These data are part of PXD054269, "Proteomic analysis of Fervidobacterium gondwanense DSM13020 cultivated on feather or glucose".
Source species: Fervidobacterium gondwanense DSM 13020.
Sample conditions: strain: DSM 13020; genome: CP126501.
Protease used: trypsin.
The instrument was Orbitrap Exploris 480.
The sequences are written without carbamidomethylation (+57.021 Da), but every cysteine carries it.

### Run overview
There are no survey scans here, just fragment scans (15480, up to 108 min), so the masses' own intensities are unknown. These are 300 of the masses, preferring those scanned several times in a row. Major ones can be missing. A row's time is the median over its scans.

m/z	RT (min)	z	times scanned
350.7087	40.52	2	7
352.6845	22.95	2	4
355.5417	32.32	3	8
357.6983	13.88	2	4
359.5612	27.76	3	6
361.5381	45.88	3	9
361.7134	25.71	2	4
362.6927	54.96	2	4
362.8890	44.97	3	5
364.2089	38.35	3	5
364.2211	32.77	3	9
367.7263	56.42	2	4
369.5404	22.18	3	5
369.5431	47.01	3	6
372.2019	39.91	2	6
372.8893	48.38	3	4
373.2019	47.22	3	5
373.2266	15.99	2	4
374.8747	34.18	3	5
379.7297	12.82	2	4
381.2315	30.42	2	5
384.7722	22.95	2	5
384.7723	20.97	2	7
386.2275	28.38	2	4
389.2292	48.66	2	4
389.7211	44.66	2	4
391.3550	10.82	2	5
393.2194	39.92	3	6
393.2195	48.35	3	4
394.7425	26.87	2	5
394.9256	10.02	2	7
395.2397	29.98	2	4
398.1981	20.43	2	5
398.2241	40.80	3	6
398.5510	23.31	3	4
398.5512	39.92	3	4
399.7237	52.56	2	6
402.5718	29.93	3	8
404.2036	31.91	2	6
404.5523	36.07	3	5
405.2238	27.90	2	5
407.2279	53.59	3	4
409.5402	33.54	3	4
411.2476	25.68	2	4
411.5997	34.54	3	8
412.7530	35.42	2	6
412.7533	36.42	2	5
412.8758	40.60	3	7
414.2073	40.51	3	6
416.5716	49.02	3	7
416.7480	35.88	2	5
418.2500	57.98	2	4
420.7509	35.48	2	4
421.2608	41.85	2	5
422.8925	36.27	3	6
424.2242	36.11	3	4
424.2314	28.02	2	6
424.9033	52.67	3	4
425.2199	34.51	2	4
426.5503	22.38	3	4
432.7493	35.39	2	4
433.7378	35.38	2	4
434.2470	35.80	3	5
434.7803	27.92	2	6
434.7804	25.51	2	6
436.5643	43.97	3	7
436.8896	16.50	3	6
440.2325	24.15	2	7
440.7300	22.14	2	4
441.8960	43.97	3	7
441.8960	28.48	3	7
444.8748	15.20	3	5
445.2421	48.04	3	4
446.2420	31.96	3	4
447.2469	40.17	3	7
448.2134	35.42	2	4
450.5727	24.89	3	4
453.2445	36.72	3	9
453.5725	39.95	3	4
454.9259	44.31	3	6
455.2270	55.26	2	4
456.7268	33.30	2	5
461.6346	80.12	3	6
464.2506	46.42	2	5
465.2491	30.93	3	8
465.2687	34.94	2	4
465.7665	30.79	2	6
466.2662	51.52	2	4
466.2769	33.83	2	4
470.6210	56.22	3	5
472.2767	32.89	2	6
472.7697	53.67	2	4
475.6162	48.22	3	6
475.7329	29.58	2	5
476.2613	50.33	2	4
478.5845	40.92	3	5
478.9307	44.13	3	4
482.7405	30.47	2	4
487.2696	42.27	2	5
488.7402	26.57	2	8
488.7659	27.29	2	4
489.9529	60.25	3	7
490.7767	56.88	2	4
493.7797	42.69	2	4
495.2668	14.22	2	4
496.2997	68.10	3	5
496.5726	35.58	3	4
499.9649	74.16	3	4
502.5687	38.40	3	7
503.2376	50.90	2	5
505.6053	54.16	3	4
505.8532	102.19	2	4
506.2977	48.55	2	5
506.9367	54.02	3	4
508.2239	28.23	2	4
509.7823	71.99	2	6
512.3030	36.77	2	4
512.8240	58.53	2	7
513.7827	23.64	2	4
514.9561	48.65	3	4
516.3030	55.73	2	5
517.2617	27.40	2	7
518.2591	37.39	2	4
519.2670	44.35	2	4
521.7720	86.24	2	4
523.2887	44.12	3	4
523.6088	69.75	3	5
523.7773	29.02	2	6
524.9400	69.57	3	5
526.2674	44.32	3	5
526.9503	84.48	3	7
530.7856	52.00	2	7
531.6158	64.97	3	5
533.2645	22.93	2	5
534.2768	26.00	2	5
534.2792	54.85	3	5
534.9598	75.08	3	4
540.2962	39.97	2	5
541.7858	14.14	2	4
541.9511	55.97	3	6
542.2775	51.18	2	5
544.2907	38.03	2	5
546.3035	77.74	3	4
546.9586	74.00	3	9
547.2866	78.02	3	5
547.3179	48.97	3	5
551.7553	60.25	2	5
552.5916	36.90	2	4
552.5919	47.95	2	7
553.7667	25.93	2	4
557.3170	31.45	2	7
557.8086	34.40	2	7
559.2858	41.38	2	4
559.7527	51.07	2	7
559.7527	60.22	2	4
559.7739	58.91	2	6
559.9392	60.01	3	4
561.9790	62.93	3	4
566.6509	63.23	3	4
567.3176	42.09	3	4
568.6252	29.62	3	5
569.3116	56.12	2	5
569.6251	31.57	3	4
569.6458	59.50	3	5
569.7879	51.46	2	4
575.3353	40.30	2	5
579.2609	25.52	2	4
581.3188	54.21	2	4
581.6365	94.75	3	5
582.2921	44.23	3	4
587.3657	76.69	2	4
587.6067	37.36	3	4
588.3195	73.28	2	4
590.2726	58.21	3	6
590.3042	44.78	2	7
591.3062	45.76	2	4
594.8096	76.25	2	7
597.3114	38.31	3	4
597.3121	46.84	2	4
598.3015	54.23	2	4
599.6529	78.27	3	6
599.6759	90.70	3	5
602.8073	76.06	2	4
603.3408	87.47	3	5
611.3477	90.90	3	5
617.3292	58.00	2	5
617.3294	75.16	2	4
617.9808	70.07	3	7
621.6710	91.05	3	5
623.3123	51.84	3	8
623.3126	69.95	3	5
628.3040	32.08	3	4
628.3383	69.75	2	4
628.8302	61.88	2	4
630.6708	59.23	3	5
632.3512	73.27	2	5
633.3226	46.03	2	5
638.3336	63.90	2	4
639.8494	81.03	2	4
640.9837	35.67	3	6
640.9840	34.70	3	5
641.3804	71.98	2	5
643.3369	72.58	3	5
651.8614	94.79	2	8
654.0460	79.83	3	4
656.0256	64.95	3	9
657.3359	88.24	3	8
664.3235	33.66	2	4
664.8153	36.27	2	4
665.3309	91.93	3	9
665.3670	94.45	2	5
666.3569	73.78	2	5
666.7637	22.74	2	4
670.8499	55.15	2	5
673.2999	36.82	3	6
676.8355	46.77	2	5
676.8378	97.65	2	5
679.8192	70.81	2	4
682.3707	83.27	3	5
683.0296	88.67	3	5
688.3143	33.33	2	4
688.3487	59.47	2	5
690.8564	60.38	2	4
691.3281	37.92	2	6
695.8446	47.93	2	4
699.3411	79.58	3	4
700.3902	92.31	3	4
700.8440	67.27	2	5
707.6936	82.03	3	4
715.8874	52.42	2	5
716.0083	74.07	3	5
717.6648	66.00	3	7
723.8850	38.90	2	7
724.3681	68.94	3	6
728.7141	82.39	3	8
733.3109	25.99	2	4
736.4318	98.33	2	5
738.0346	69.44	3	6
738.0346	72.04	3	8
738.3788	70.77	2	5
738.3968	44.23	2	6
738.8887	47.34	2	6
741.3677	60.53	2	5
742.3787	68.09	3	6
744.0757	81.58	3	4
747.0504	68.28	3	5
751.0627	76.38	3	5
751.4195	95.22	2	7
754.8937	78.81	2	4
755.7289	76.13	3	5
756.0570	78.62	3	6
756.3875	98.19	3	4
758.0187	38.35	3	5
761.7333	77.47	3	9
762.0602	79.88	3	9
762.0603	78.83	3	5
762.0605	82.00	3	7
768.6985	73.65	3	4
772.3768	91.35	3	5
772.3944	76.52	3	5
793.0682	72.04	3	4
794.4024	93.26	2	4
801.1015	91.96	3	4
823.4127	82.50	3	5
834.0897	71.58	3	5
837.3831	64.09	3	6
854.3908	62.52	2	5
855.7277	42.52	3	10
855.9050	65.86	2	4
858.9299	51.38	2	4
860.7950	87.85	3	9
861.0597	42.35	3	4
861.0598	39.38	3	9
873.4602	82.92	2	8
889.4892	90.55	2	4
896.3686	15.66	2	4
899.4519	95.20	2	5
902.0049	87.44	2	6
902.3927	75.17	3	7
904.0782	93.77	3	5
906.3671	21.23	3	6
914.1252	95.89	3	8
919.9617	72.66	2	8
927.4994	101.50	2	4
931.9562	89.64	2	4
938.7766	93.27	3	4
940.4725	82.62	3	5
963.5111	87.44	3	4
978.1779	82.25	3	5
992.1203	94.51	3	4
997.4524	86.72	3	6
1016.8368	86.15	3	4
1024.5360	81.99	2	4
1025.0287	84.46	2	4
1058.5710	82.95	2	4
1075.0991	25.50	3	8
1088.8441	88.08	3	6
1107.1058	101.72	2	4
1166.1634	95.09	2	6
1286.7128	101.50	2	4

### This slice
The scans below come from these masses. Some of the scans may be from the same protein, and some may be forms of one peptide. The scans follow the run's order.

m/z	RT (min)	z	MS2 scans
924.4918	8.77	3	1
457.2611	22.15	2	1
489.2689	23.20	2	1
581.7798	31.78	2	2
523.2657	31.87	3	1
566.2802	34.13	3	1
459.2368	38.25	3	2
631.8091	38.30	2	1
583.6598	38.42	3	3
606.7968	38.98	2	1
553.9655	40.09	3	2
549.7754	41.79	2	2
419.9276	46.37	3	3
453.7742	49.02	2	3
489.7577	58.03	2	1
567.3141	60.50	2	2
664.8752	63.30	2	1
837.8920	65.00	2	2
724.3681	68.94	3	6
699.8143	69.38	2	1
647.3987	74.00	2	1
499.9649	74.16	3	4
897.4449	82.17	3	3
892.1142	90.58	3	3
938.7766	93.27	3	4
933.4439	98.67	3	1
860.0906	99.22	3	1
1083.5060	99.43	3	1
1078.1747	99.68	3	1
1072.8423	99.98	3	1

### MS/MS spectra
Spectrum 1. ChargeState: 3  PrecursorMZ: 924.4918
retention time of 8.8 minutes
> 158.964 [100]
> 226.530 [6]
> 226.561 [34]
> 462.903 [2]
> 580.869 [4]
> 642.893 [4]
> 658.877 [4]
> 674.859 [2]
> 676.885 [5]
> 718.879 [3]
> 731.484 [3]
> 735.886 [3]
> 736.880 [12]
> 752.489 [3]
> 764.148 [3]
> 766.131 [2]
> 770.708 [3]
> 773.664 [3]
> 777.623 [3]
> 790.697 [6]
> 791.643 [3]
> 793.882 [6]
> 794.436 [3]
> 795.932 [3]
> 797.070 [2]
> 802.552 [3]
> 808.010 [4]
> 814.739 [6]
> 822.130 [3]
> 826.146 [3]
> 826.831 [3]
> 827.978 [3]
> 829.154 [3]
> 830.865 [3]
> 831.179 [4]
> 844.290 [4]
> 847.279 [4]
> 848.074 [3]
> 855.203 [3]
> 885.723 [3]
Peak identities: none
Best hit: unassigned

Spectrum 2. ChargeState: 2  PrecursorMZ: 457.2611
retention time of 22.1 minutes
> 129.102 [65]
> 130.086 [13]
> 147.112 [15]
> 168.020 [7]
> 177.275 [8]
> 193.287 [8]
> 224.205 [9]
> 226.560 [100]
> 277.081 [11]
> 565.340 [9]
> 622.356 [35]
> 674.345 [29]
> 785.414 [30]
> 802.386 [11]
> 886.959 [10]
Peak identities:
y1	147.112
y5	622.356
y6	785.414
y1-H2O	129.102
y1-NH3	130.086
Best hit: KYQFTVK
Chance of being right: 55%
Close rivals: KYTFNLK (prob. 20%); KYISQFK (prob. 15%); KYFGGTLK (prob. 5%)
The evidence is split between these peptides.

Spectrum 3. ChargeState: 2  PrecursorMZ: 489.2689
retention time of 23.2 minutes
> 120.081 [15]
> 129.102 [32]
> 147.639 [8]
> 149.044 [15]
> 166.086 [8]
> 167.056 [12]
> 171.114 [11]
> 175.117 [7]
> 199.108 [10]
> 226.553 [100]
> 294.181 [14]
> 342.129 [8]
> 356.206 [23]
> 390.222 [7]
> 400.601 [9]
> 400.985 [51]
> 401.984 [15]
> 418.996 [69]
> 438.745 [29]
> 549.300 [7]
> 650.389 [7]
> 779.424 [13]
Peak identities:
y1	166.086
y2	294.181
y5	650.389
y6	779.424
y6 2+	390.222
y7 2+	438.745
b2	199.108
a2	171.114
int(PED)	342.129
imm. F	120.081
Best hit: TPEDIKKF
Chance of being right: 99%
Close rivals: -

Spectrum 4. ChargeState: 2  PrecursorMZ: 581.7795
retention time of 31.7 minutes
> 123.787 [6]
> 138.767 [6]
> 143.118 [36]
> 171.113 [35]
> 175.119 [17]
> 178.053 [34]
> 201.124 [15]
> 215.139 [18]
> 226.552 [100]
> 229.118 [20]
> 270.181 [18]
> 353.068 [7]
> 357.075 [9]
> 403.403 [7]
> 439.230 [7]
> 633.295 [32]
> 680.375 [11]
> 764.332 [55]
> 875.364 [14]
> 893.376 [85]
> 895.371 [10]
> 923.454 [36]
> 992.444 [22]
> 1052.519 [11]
Peak identities:
y1	175.119
y5	633.295
y6	764.332
y7	893.376
y8	992.444
b2	171.113
b3	270.181
y7-H2O	875.364
a2	143.118
int(VE-CO)	201.124
int(VE)	229.118
Best hit: GLVEMTNNER
Chance of being right: 99%
Close rivals: -

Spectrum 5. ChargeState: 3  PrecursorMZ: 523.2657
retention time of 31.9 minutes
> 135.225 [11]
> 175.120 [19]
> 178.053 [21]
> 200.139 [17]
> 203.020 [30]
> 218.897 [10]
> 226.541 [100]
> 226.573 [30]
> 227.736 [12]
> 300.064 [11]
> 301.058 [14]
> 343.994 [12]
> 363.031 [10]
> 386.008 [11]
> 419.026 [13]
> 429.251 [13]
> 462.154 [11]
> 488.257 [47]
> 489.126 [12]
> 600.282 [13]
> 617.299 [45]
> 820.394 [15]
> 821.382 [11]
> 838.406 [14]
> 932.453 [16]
Peak identities:
y1	175.120
y4	488.257
y5	617.299
y8	932.453
b8	838.406
y5-NH3	600.282
b8-H2O	820.394
b8-NH3	821.382
a2	200.139
Best hit: NLIHASDSLENAQR
Chance of being right: 90%
Close rivals: -

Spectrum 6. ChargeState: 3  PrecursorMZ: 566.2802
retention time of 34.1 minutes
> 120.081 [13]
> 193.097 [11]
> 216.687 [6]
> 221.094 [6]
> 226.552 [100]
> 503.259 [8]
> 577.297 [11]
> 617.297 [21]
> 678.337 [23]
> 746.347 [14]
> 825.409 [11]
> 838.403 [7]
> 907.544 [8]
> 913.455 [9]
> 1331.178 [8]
Against scan 5, the neutral mass is about 129.04 Da heavier. The peaks in common include scan 5's b8. Moved by the same mass: scan 5's y4 to 617.297 (y5 here), y5 to 746.347 (y6 here).
Peak identities:
y4	503.259
y5	617.297
y6	746.347
b8	838.403
Best hit: NLIHASDSLENAQRE
Chance of being right: 90%
Close rivals: -

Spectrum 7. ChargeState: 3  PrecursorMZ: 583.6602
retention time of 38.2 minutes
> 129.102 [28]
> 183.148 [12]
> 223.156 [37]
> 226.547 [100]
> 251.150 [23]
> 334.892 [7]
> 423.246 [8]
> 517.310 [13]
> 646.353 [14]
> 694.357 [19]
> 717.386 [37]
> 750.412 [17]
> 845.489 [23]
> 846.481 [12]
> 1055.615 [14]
Peak identities:
y5	517.310
y6	646.353
y7	717.386
y8	845.489
y8 2+	423.246
y10	1055.615
b2	251.150
b7	694.357
a2	223.156
Best hit: HIVGATDPLKAEAGTIR
Chance of being right: 90%
Close rivals: -

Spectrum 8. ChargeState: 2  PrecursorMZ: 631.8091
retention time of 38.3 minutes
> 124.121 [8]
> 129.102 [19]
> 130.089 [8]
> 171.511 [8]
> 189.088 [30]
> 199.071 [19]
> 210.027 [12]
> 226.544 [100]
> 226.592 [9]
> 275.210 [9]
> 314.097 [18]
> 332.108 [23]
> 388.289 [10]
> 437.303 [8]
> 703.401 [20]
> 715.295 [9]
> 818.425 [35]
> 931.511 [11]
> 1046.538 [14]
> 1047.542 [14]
Peak identities:
y2	275.210
y3	388.289
y6	703.401
y7	818.425
y8	931.511
y9	1046.538
b3	332.108
y1-H2O	129.102
y1-NH3	130.089
b2-H2O	199.071
b3-H2O	314.097
a2	189.088
y9 isotope	1047.542
Best hit: DTDLDAEDLKK
Chance of being right: 99%
Close rivals: -

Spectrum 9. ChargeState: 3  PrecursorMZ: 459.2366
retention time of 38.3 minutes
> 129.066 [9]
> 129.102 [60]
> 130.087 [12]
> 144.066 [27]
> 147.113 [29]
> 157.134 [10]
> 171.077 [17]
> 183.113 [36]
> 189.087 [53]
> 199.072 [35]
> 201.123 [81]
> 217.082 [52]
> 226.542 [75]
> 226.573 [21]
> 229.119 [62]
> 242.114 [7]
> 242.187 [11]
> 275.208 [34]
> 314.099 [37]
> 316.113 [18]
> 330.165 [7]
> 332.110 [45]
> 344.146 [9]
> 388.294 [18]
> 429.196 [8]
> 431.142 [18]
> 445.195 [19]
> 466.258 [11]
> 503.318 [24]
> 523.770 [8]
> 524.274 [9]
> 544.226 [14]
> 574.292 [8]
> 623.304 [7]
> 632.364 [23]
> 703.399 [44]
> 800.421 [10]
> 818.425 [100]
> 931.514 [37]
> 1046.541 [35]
Compared with scan 8, this peptide measures about 113.08 Da heavier. Shared peaks include scan 8's y2, y3, y6, y7, y8 and y9. Shifted by that mass: scan 8's b3 to 445.195 (b4 here).
Peak identities:
y1	147.113
y2	275.208
y3	388.294
y4	503.318
y5	632.364
y6	703.399
y7	818.425
y8	931.514
y8 2+	466.258
y9	1046.541
y9 2+	523.770
y10 2+	574.292
b2	229.119
b3	330.165
b4	445.195
y1-H2O	129.102
y1-NH3	130.087
y7-H2O	800.421
y11-NH3 2+	623.304
a2	201.123
int(DT-CO)	189.087
int(DT-H2O)	199.072
int(DT)	217.082
int(LK)	242.187
int(DTD-H2O)	314.099
int(DAE)	316.113
int(DTD)	332.110
int(DLD)	344.146
int(LDAE)	429.196
int(DAED)	431.142
y9 2+ isotope	524.274
Best hit: LDTDLDAEDLKK
Chance of being right: 99%
Close rivals: -

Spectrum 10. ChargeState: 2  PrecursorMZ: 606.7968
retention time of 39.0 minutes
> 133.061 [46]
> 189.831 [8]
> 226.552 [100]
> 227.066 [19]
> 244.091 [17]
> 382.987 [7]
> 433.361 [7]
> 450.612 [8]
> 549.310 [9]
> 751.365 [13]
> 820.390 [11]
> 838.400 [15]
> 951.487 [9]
Peak identities:
y1	133.061
b5	549.310
b7	751.365
b8	838.400
b9	951.487
y2-H2O	244.091
b8-H2O	820.390
Best hit: NLIHASDSLEN
Chance of being right: 99%
Close rivals: -

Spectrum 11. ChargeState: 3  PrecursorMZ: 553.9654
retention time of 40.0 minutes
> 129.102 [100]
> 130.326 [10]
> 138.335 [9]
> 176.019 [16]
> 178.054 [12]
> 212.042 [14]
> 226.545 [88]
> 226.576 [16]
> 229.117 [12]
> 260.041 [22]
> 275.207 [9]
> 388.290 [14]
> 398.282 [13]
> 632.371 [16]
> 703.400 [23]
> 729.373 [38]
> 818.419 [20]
Against scan 9, the neutral mass is about 284.19 Da heavier. Recurring here: that scan's y2, y3, y5, y6 and y7. Moved by the same mass: scan 9's b4 to 729.373 (b7 here).
Peak identities:
y2	275.207
y3	388.290
y5	632.371
y6	703.400
y7	818.419
b4	398.282
b7	729.373
a2	129.102
int(LD)	229.117
Best hit: GVKLDTDLDAEDLKK
Chance of being right: 99%
Close rivals: -

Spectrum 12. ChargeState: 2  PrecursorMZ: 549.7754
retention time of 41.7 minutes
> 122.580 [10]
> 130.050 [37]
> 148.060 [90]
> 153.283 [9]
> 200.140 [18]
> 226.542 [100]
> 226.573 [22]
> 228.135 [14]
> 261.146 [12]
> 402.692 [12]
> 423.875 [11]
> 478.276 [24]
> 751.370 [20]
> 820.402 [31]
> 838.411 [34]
Peak identities:
y1	148.060
y2	261.146
b2	228.135
b4	478.276
b7	751.370
b8	838.411
y1-H2O	130.050
b8-H2O	820.402
a2	200.140
Best hit: NLIHASDSLE
Chance of being right: 99%
Close rivals: -

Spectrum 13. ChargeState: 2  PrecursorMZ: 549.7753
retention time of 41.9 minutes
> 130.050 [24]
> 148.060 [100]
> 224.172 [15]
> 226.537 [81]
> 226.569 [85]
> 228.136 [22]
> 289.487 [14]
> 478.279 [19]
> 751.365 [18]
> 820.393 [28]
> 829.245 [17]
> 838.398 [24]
The same precursor as scan 12 and at about the same time. Recurring here: that scan's b2, b4, b7, b8 and y1.
Peak identities:
y1	148.060
b2	228.136
b4	478.279
b7	751.365
b8	838.398
y1-H2O	130.050
b8-H2O	820.393
Best hit: NLIHASDSLE
Chance of being right: 99%
Close rivals: -

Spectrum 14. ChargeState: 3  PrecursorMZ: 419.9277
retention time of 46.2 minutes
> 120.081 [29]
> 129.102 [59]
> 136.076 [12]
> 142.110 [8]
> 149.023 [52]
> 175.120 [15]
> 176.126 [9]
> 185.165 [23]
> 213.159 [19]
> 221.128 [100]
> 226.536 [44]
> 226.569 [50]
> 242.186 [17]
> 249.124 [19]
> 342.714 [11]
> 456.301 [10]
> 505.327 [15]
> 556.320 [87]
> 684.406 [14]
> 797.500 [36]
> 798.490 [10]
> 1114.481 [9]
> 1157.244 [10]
Peak identities:
y1	175.120
y5	556.320
y6	684.406
y6 2+	342.714
y7	797.500
y9 2+	505.327
b2	249.124
a2	221.128
int(VI-CO)	185.165
int(VI)	213.159
int(LK)	242.186
imm. F	120.081
Best hit: TFVILKPNAVR
Chance of being right: 99%
Close rivals: -

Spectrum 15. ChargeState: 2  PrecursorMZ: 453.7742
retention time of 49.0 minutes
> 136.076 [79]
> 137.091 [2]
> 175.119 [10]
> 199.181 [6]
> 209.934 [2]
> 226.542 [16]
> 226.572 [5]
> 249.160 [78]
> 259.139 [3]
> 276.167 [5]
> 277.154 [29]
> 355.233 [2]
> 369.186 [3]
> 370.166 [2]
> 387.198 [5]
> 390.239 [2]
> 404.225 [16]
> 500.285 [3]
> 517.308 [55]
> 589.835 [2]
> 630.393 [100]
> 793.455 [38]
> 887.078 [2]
Peak identities:
y1	175.119
y2	276.167
y3	404.225
y4	517.308
y5	630.393
y6	793.455
b2	277.154
b3	390.239
y3-NH3	387.198
y4-NH3	500.285
a2	249.160
int(ILQ)	355.233
imm. Y	136.076
Best hit: LYILQTR
Chance of being right: 99%
Close rivals: -

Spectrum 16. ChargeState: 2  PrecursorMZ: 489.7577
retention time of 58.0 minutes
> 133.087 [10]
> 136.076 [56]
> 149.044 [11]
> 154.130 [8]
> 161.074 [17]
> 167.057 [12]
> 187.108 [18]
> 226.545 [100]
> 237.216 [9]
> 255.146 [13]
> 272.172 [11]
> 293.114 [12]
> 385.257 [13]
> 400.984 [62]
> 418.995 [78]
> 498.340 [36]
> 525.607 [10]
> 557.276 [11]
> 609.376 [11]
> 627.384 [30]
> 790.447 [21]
Peak identities:
y2	272.172
y3	385.257
y4	498.340
y5	627.384
y6	790.447
y2-NH3	255.146
y5-H2O	609.376
a2	161.074
imm. Y	136.076
Best hit: GMYEILPR
Chance of being right: 99%
Close rivals: -

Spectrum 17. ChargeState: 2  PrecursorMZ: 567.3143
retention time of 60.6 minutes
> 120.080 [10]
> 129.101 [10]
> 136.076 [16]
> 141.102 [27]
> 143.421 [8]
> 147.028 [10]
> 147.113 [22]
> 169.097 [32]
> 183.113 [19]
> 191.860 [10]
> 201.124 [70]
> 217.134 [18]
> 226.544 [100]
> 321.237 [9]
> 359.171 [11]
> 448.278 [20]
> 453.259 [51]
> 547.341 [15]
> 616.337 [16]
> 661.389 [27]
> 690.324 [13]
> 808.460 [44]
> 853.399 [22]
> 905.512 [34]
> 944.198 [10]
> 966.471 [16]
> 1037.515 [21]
Peak identities:
y1	147.113
y4	448.278
y6	661.389
y7	808.460
y8	905.512
y8 2+	453.259
y1-H2O	129.101
a2	201.124
int(PFN)	359.171
imm. F	120.080
Best hit: EVPFNVSTLK
Chance of being right: 99%
Close rivals: -

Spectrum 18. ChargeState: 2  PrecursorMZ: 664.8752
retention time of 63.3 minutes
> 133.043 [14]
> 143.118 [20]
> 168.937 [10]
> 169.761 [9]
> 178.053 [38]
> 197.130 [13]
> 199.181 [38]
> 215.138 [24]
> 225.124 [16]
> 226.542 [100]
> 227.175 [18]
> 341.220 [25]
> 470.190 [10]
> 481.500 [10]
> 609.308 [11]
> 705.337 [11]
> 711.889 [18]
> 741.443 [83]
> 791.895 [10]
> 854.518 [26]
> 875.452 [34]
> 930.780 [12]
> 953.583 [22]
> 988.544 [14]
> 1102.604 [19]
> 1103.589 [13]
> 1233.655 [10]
Peak identities:
y6	705.337
y8	875.452
y9	988.544
b2	227.175
b3	341.220
a2	199.181
Best hit: ILNLGLNDETVK
Chance of being right: 85%
Close rivals: anything else (prob. 15%)

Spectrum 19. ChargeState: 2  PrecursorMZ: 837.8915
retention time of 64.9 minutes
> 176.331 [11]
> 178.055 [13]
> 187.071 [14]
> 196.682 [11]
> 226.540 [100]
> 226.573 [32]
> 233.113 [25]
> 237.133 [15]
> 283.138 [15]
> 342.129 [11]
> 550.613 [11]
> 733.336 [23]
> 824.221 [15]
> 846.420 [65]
Peak identities:
y2	233.113
b2	237.133
b6	733.336
b7	846.420
int(PNA)	283.138
Best hit: VHYGEFLPNAQGEDV
Chance of being right: 90%
Close rivals: -

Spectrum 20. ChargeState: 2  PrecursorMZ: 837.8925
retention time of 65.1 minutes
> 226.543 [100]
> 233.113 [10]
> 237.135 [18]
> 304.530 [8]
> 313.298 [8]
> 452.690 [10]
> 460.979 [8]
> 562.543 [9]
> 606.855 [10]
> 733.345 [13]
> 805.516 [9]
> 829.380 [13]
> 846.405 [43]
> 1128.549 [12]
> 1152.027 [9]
The same precursor as scan 19 and at about the same time. Recurring here: scan 19's b2, b7 and y2.
Peak identities:
y2	233.113
b2	237.135
b7	846.405
b10	1128.549
Best hit: VHYGEFLPNAQGEDV
Chance of being right: 90%
Close rivals: -

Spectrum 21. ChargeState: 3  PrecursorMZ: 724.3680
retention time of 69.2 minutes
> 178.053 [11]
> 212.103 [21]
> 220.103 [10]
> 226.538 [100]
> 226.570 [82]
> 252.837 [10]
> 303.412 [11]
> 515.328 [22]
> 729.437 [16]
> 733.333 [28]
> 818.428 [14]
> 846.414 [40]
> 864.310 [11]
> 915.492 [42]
Relative to scan 19, this peptide measures about 496.31 Da heavier. The peaks in common include scan 19's b6 and b7. Moved by the same mass: scan 19's y2 to 729.437 (y7 here).
Peak identities:
y5	515.328
y7	729.437
y9	915.492
b6	733.333
b7	846.414
a7	818.428
Best hit: VHYGEFLPNAQGEDVVAGIR
Chance of being right: 90%
Close rivals: -

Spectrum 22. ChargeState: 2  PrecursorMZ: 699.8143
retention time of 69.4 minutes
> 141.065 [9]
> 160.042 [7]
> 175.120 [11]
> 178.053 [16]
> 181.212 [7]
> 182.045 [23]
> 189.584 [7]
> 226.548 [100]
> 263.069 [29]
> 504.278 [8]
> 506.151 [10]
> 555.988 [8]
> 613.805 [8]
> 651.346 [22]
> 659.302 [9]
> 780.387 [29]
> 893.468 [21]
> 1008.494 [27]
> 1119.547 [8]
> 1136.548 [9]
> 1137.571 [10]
Peak identities:
y1	175.120
y4	504.278
y5	651.346
y6	780.387
y7	893.468
y8	1008.494
y9	1136.548
b2	263.069
b4	506.151
Best hit: DM[Oxidation]QDIEFTVER
Chance of being right: 99%
Close rivals: -

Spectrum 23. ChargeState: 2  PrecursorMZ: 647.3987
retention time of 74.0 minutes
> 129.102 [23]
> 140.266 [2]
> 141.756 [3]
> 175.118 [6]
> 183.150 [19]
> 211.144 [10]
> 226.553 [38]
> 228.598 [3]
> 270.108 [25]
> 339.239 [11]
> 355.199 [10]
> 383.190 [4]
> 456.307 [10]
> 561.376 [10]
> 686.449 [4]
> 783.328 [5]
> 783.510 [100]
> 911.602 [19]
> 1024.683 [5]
Peak identities:
y1	175.118
y6	686.449
y7	783.510
y8	911.602
y8 2+	456.307
y9	1024.683
y10 2+	561.376
b3	270.108
b4	383.190
a4	355.199
int(PI-CO)	183.150
int(PI)	211.144
int(PIK)	339.239
Best hit: GDPIKPLLVSVR
Chance of being right: 99%
Close rivals: -

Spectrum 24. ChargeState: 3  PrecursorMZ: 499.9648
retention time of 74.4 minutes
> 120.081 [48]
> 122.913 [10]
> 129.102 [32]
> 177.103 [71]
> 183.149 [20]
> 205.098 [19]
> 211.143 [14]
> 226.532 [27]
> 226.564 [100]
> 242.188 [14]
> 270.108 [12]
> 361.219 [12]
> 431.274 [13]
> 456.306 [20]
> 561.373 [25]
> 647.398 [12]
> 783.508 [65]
Against scan 23, the neutral mass is about 204.09 Da heavier. Recurring here: that scan's y7, y8 2+ and y10 2+.
Peak identities:
y3	361.219
y7	783.508
y8 2+	456.306
y10 2+	561.373
y12 2+	647.398
b2	205.098
a2	177.103
int(PI-CO)	183.149
int(PI)	211.143
int(IK)	242.188
int(GDP)	270.108
imm. F	120.081
Best hit: GFGDPIKPLLVSVR
Chance of being right: 90%
Close rivals: -

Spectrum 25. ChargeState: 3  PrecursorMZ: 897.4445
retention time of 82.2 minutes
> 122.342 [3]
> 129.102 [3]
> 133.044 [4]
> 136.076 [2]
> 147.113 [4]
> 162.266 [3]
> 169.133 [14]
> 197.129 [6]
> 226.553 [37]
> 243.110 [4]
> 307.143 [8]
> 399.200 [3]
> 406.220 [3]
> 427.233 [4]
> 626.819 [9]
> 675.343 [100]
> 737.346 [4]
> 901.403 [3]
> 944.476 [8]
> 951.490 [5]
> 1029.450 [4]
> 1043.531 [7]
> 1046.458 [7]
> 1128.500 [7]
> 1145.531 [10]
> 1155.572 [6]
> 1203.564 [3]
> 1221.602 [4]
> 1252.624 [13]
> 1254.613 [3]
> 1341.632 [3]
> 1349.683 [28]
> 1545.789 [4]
Peak identities:
y1	147.113
y2	307.143
y6	737.346
y8	951.490
y10	1155.572
y11	1252.624
y11 2+	626.819
y12	1349.683
y12 2+	675.343
y14	1545.789
b3	243.110
b5	427.233
b11	1046.458
b12	1145.531
b14	1341.632
y1-H2O	129.102
b11-NH3	1029.450
b12-NH3	1128.500
int(VP-CO)	169.133
int(VP)	197.129
int(PPGF)	399.200
imm. C(cam)	133.044
Best hit: GANLAEM[Oxidation]TNAGVPVPPGFTITTEVCK
Chance of being right: 90%
Close rivals: -

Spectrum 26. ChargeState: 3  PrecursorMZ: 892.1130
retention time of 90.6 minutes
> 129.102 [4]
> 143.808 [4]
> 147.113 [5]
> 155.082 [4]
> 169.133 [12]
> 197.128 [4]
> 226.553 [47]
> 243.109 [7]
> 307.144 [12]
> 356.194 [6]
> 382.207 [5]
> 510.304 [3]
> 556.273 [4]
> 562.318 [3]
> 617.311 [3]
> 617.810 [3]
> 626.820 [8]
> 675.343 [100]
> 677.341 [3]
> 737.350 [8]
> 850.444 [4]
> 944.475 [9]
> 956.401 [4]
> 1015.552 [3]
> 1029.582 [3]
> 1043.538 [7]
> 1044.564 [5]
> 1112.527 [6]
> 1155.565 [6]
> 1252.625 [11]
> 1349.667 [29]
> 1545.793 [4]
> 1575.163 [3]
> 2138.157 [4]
Against scan 25, this peptide measures about 15.99 Da lighter. Shared peaks include scan 25's y2, y6, y10, y11, y11 2+, y12, y12 2+ and y14.
Peak identities:
y1	147.113
y2	307.144
y6	737.350
y10	1155.565
y11	1252.625
y11 2+	626.820
y12	1349.667
y12 2+	675.343
y14	1545.793
b3	243.109
b4	356.194
b6	556.273
y1-H2O	129.102
y11-H2O 2+	617.810
int(PG)	155.082
int(VP-CO)	169.133
int(VP)	197.128
Best hit: GANLAEMTNAGVPVPPGFTITTEVCK
Chance of being right: 90%
Close rivals: -

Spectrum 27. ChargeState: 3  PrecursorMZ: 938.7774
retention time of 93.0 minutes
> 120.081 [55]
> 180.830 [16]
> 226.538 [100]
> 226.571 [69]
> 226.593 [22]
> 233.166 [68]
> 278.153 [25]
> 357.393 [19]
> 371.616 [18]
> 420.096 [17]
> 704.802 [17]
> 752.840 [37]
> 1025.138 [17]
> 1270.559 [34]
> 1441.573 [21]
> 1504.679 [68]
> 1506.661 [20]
Peak identities:
y2	278.153
y11	1270.559
y13	1504.679
y13 2+	752.840
a2	233.166
imm. F	120.081
Best hit: FLQM[Oxidation]FGDTALGIPHSDFENALSEMK
Chance of being right: 60%
Close rivals: anything else (prob. 40%)

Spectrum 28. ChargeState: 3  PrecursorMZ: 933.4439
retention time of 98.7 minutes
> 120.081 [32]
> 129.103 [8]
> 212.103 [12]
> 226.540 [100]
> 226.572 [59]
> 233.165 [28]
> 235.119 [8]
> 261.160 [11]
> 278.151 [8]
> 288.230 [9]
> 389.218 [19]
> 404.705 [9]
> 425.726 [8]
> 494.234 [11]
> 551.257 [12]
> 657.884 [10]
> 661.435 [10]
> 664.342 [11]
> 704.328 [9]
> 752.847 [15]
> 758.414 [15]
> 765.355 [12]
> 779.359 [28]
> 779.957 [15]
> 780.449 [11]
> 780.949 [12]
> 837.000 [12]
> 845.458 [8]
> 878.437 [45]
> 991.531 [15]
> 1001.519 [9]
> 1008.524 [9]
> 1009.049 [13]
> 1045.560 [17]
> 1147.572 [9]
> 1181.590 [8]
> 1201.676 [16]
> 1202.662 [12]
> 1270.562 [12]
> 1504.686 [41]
Peak identities:
y2	278.151
y4	494.234
y11	1270.562
y13	1504.686
y13 2+	752.847
b2	261.160
b3	389.218
y1-H2O	129.103
a2	233.165
imm. F	120.081
Best hit: FLQMFGDTALGIPHSDFENALSEMK
Chance of being right: 90%
Close rivals: -

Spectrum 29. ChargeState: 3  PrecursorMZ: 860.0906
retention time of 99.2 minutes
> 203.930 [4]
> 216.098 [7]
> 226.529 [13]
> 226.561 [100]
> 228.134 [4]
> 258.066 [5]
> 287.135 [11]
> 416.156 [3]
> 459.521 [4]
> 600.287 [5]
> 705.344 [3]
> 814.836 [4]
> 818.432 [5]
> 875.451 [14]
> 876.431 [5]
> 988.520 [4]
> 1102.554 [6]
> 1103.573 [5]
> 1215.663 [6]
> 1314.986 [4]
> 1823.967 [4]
Peak identities:
y6	705.344
y7	818.432
y8	875.451
y9	988.520
y11	1215.663
b3	216.098
b4	287.135
b7-H2O	600.287
Best hit: SGAAISMPGMMDTILNLGLNDETVK
Chance of being right: 90%
Close rivals: -

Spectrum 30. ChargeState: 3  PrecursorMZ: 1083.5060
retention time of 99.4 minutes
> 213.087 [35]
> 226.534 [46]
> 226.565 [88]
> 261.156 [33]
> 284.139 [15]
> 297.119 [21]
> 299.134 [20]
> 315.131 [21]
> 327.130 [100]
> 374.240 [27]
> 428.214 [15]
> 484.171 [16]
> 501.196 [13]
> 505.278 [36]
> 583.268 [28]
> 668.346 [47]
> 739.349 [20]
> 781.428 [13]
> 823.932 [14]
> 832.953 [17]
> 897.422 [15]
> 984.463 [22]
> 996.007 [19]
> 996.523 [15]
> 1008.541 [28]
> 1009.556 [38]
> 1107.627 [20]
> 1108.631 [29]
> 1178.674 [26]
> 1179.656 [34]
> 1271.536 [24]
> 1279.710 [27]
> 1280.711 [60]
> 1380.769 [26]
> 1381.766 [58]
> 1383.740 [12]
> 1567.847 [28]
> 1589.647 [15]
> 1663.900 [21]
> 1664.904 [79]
Peak identities:
y4	583.268
y6	739.349
y8	897.422
y9	984.463
y12	1271.536
y15	1589.647
b3	315.131
b4	428.214
b3-H2O	297.119
Best hit: EGQLLGTAVNIVAM[Oxidation]VFGNM[Oxidation]GDDSGTGVCFTR
Chance of being right: 90%
Close rivals: -

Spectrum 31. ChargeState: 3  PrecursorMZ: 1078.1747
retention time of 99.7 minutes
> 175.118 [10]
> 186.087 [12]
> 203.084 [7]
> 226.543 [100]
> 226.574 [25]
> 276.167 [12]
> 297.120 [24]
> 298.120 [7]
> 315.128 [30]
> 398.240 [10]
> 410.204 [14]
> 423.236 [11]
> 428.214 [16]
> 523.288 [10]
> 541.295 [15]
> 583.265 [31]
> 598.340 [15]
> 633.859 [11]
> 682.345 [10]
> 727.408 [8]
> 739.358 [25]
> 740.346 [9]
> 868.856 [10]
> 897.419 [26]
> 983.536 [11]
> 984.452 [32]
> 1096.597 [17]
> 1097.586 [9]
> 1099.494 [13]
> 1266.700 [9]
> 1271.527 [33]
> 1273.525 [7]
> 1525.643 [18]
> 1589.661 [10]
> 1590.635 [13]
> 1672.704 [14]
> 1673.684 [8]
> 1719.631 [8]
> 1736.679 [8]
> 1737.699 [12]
Compared with scan 30, this peptide measures about 15.99 Da lighter. Shared peaks include scan 30's b3, b4, y4, y6, y8, y9, y12 and y15.
Peak identities:
y1	175.118
y2	276.167
y3	423.236
y4	583.265
y5	682.345
y6	739.358
y8	897.419
y9	984.452
y10	1099.494
y12	1271.527
y15	1589.661
y16	1736.679
y16 2+	868.856
b3	315.128
b4	428.214
b5	541.295
b11	1096.597
b13	1266.700
y16-CH4SO	1672.704
b3-H2O	297.120
b4-H2O	410.204
b5-H2O	523.288
int(GQ)	186.087
int(AM)	203.084
int(AVNI)	398.240
Best hit: EGQLLGTAVNIVAMVFGNM[Oxidation]GDDSGTGVCFTR
Chance of being right: 95%
Close rivals: -

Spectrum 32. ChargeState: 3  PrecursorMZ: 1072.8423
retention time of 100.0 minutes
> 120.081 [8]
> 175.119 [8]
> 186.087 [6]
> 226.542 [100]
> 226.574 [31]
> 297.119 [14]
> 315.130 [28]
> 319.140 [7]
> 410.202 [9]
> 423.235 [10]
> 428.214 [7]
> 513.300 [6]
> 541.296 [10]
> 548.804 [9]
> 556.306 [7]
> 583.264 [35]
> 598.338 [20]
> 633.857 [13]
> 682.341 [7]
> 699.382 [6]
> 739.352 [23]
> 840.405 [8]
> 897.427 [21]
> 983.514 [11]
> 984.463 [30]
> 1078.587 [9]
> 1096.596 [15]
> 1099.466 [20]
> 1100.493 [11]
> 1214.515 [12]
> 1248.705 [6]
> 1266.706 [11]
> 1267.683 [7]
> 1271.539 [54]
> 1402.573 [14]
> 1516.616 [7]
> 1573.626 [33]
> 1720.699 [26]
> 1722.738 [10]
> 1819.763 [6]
Against scan 31, the neutral mass is about 16.00 Da lighter. Recurring here: that scan's y1, y3, y4, y5, y6, y8, y9 and y12. Shifted by that mass: scan 31's y16 to 1720.699.
Peak identities:
y1	175.119
y3	423.235
y4	583.264
y5	682.341
y6	739.352
y7	840.405
y8	897.427
y9	984.463
y10	1099.466
y11	1214.515
y12	1271.539
y13	1402.573
y14	1516.616
y15	1573.626
y16	1720.699
y17	1819.763
b3	315.130
b4	428.214
b5	541.296
b10	983.514
b11	1096.596
b13	1266.706
b3-H2O	297.119
b4-H2O	410.202
b11-H2O	1078.587
b13-H2O	1248.705
a5	513.300
int(GQ)	186.087
int(FGN)	319.140
imm. F	120.081
Best hit: EGQLLGTAVNIVAMVFGNMGDDSGTGVCFTR
Chance of being right: 99%
Close rivals: -

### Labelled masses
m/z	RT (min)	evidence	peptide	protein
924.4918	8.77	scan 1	no label	-
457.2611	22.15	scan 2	KYQFTVK (uncertain)	Nucleotide-binding protein (A0A1M7RXR4), if the peptide is right
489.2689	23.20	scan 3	TPEDIKKF	Nucleotide-binding protein (A0A1M7RXR4)
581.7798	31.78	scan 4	GLVEMTNNER	Pyruvate, phosphate dikinase (A0A1M7S7Q3)
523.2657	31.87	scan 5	NLIHASDSLENAQR	ndk
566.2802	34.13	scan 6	NLIHASDSLENAQRE	ndk
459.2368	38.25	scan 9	LDTDLDAEDLKK	Pyruvate, phosphate dikinase (A0A1M7S7Q3)
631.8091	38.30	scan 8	DTDLDAEDLKK	Pyruvate, phosphate dikinase (A0A1M7S7Q3)
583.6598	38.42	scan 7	HIVGATDPLKAEAGTIR	ndk
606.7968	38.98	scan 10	NLIHASDSLEN	ndk
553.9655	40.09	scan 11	GVKLDTDLDAEDLKK	Pyruvate, phosphate dikinase (A0A1M7S7Q3)
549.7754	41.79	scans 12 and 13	NLIHASDSLE	ndk
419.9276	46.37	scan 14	TFVILKPNAVR	ndk
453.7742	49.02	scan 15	LYILQTR	Pyruvate, phosphate dikinase (A0A1M7S7Q3)
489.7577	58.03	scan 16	GMYEILPR	Nucleotide-binding protein (A0A1M7RXR4)
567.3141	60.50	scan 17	EVPFNVSTLK	Nucleotide-binding protein (A0A1M7RXR4)
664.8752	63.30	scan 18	ILNLGLNDETVK	Pyruvate, phosphate dikinase (A0A1M7S7Q3)
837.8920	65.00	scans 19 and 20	VHYGEFLPNAQGEDV	Pyruvate, phosphate dikinase (A0A1M7S7Q3)
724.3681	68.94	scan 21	VHYGEFLPNAQGEDVVAGIR	Pyruvate, phosphate dikinase (A0A1M7S7Q3)
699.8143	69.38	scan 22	DM[Oxidation]QDIEFTVER	Pyruvate, phosphate dikinase (A0A1M7S7Q3)
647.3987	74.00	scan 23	GDPIKPLLVSVR	Pyruvate, phosphate dikinase (A0A1M7S7Q3)
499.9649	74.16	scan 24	GFGDPIKPLLVSVR	Pyruvate, phosphate dikinase (A0A1M7S7Q3)
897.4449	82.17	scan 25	GANLAEM[Oxidation]TNAGVPVPPGFTITTEVCK	Pyruvate, phosphate dikinase (A0A1M7S7Q3)
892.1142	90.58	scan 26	GANLAEMTNAGVPVPPGFTITTEVCK	Pyruvate, phosphate dikinase (A0A1M7S7Q3)
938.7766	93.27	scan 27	FLQM[Oxidation]FGDTALGIPHSDFENALSEMK (uncertain)	Pyruvate, phosphate dikinase (A0A1M7S7Q3), if the peptide is right
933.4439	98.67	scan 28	FLQMFGDTALGIPHSDFENALSEMK	Pyruvate, phosphate dikinase (A0A1M7S7Q3)
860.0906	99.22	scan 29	SGAAISMPGMMDTILNLGLNDETVK	Pyruvate, phosphate dikinase (A0A1M7S7Q3)
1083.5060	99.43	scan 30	EGQLLGTAVNIVAM[Oxidation]VFGNM[Oxidation]GDDSGTGVCFTR	Pyruvate, phosphate dikinase (A0A1M7S7Q3)
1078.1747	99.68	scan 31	EGQLLGTAVNIVAMVFGNM[Oxidation]GDDSGTGVCFTR	Pyruvate, phosphate dikinase (A0A1M7S7Q3)
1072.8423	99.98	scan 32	EGQLLGTAVNIVAMVFGNMGDDSGTGVCFTR	Pyruvate, phosphate dikinase (A0A1M7S7Q3)

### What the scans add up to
- Scans 3, 16 and 17: 3 peptides of Nucleotide-binding protein (SAMN02745226_00304, A0A1M7RXR4). These scans cover residues 153-162 and 178-193 of its 193 residues. Scan 2 may belong here too.
- Scans 4, 8, 9, 11, 15, 18, 19, 20, 21, 22, 23, 24, 25, 26, 28, 29, 30, 31 and 32: 15 peptides of Pyruvate, phosphate dikinase (SAMN02745226_00613, A0A1M7S7Q3). These scans cover residues 28-53, 84-132, 141-165, 169-183, 234-264, 272-291, 323-333 and 336-342 of its 881 residues. Scan 27 may belong here too.
- Scans 5, 6, 7, 10, 12, 13 and 14: 6 peptides of Nucleoside diphosphate kinase (ndk, A0A1M7SJ53). These scans cover residues 4-14, 86-102 and 112-126 of its 147 residues.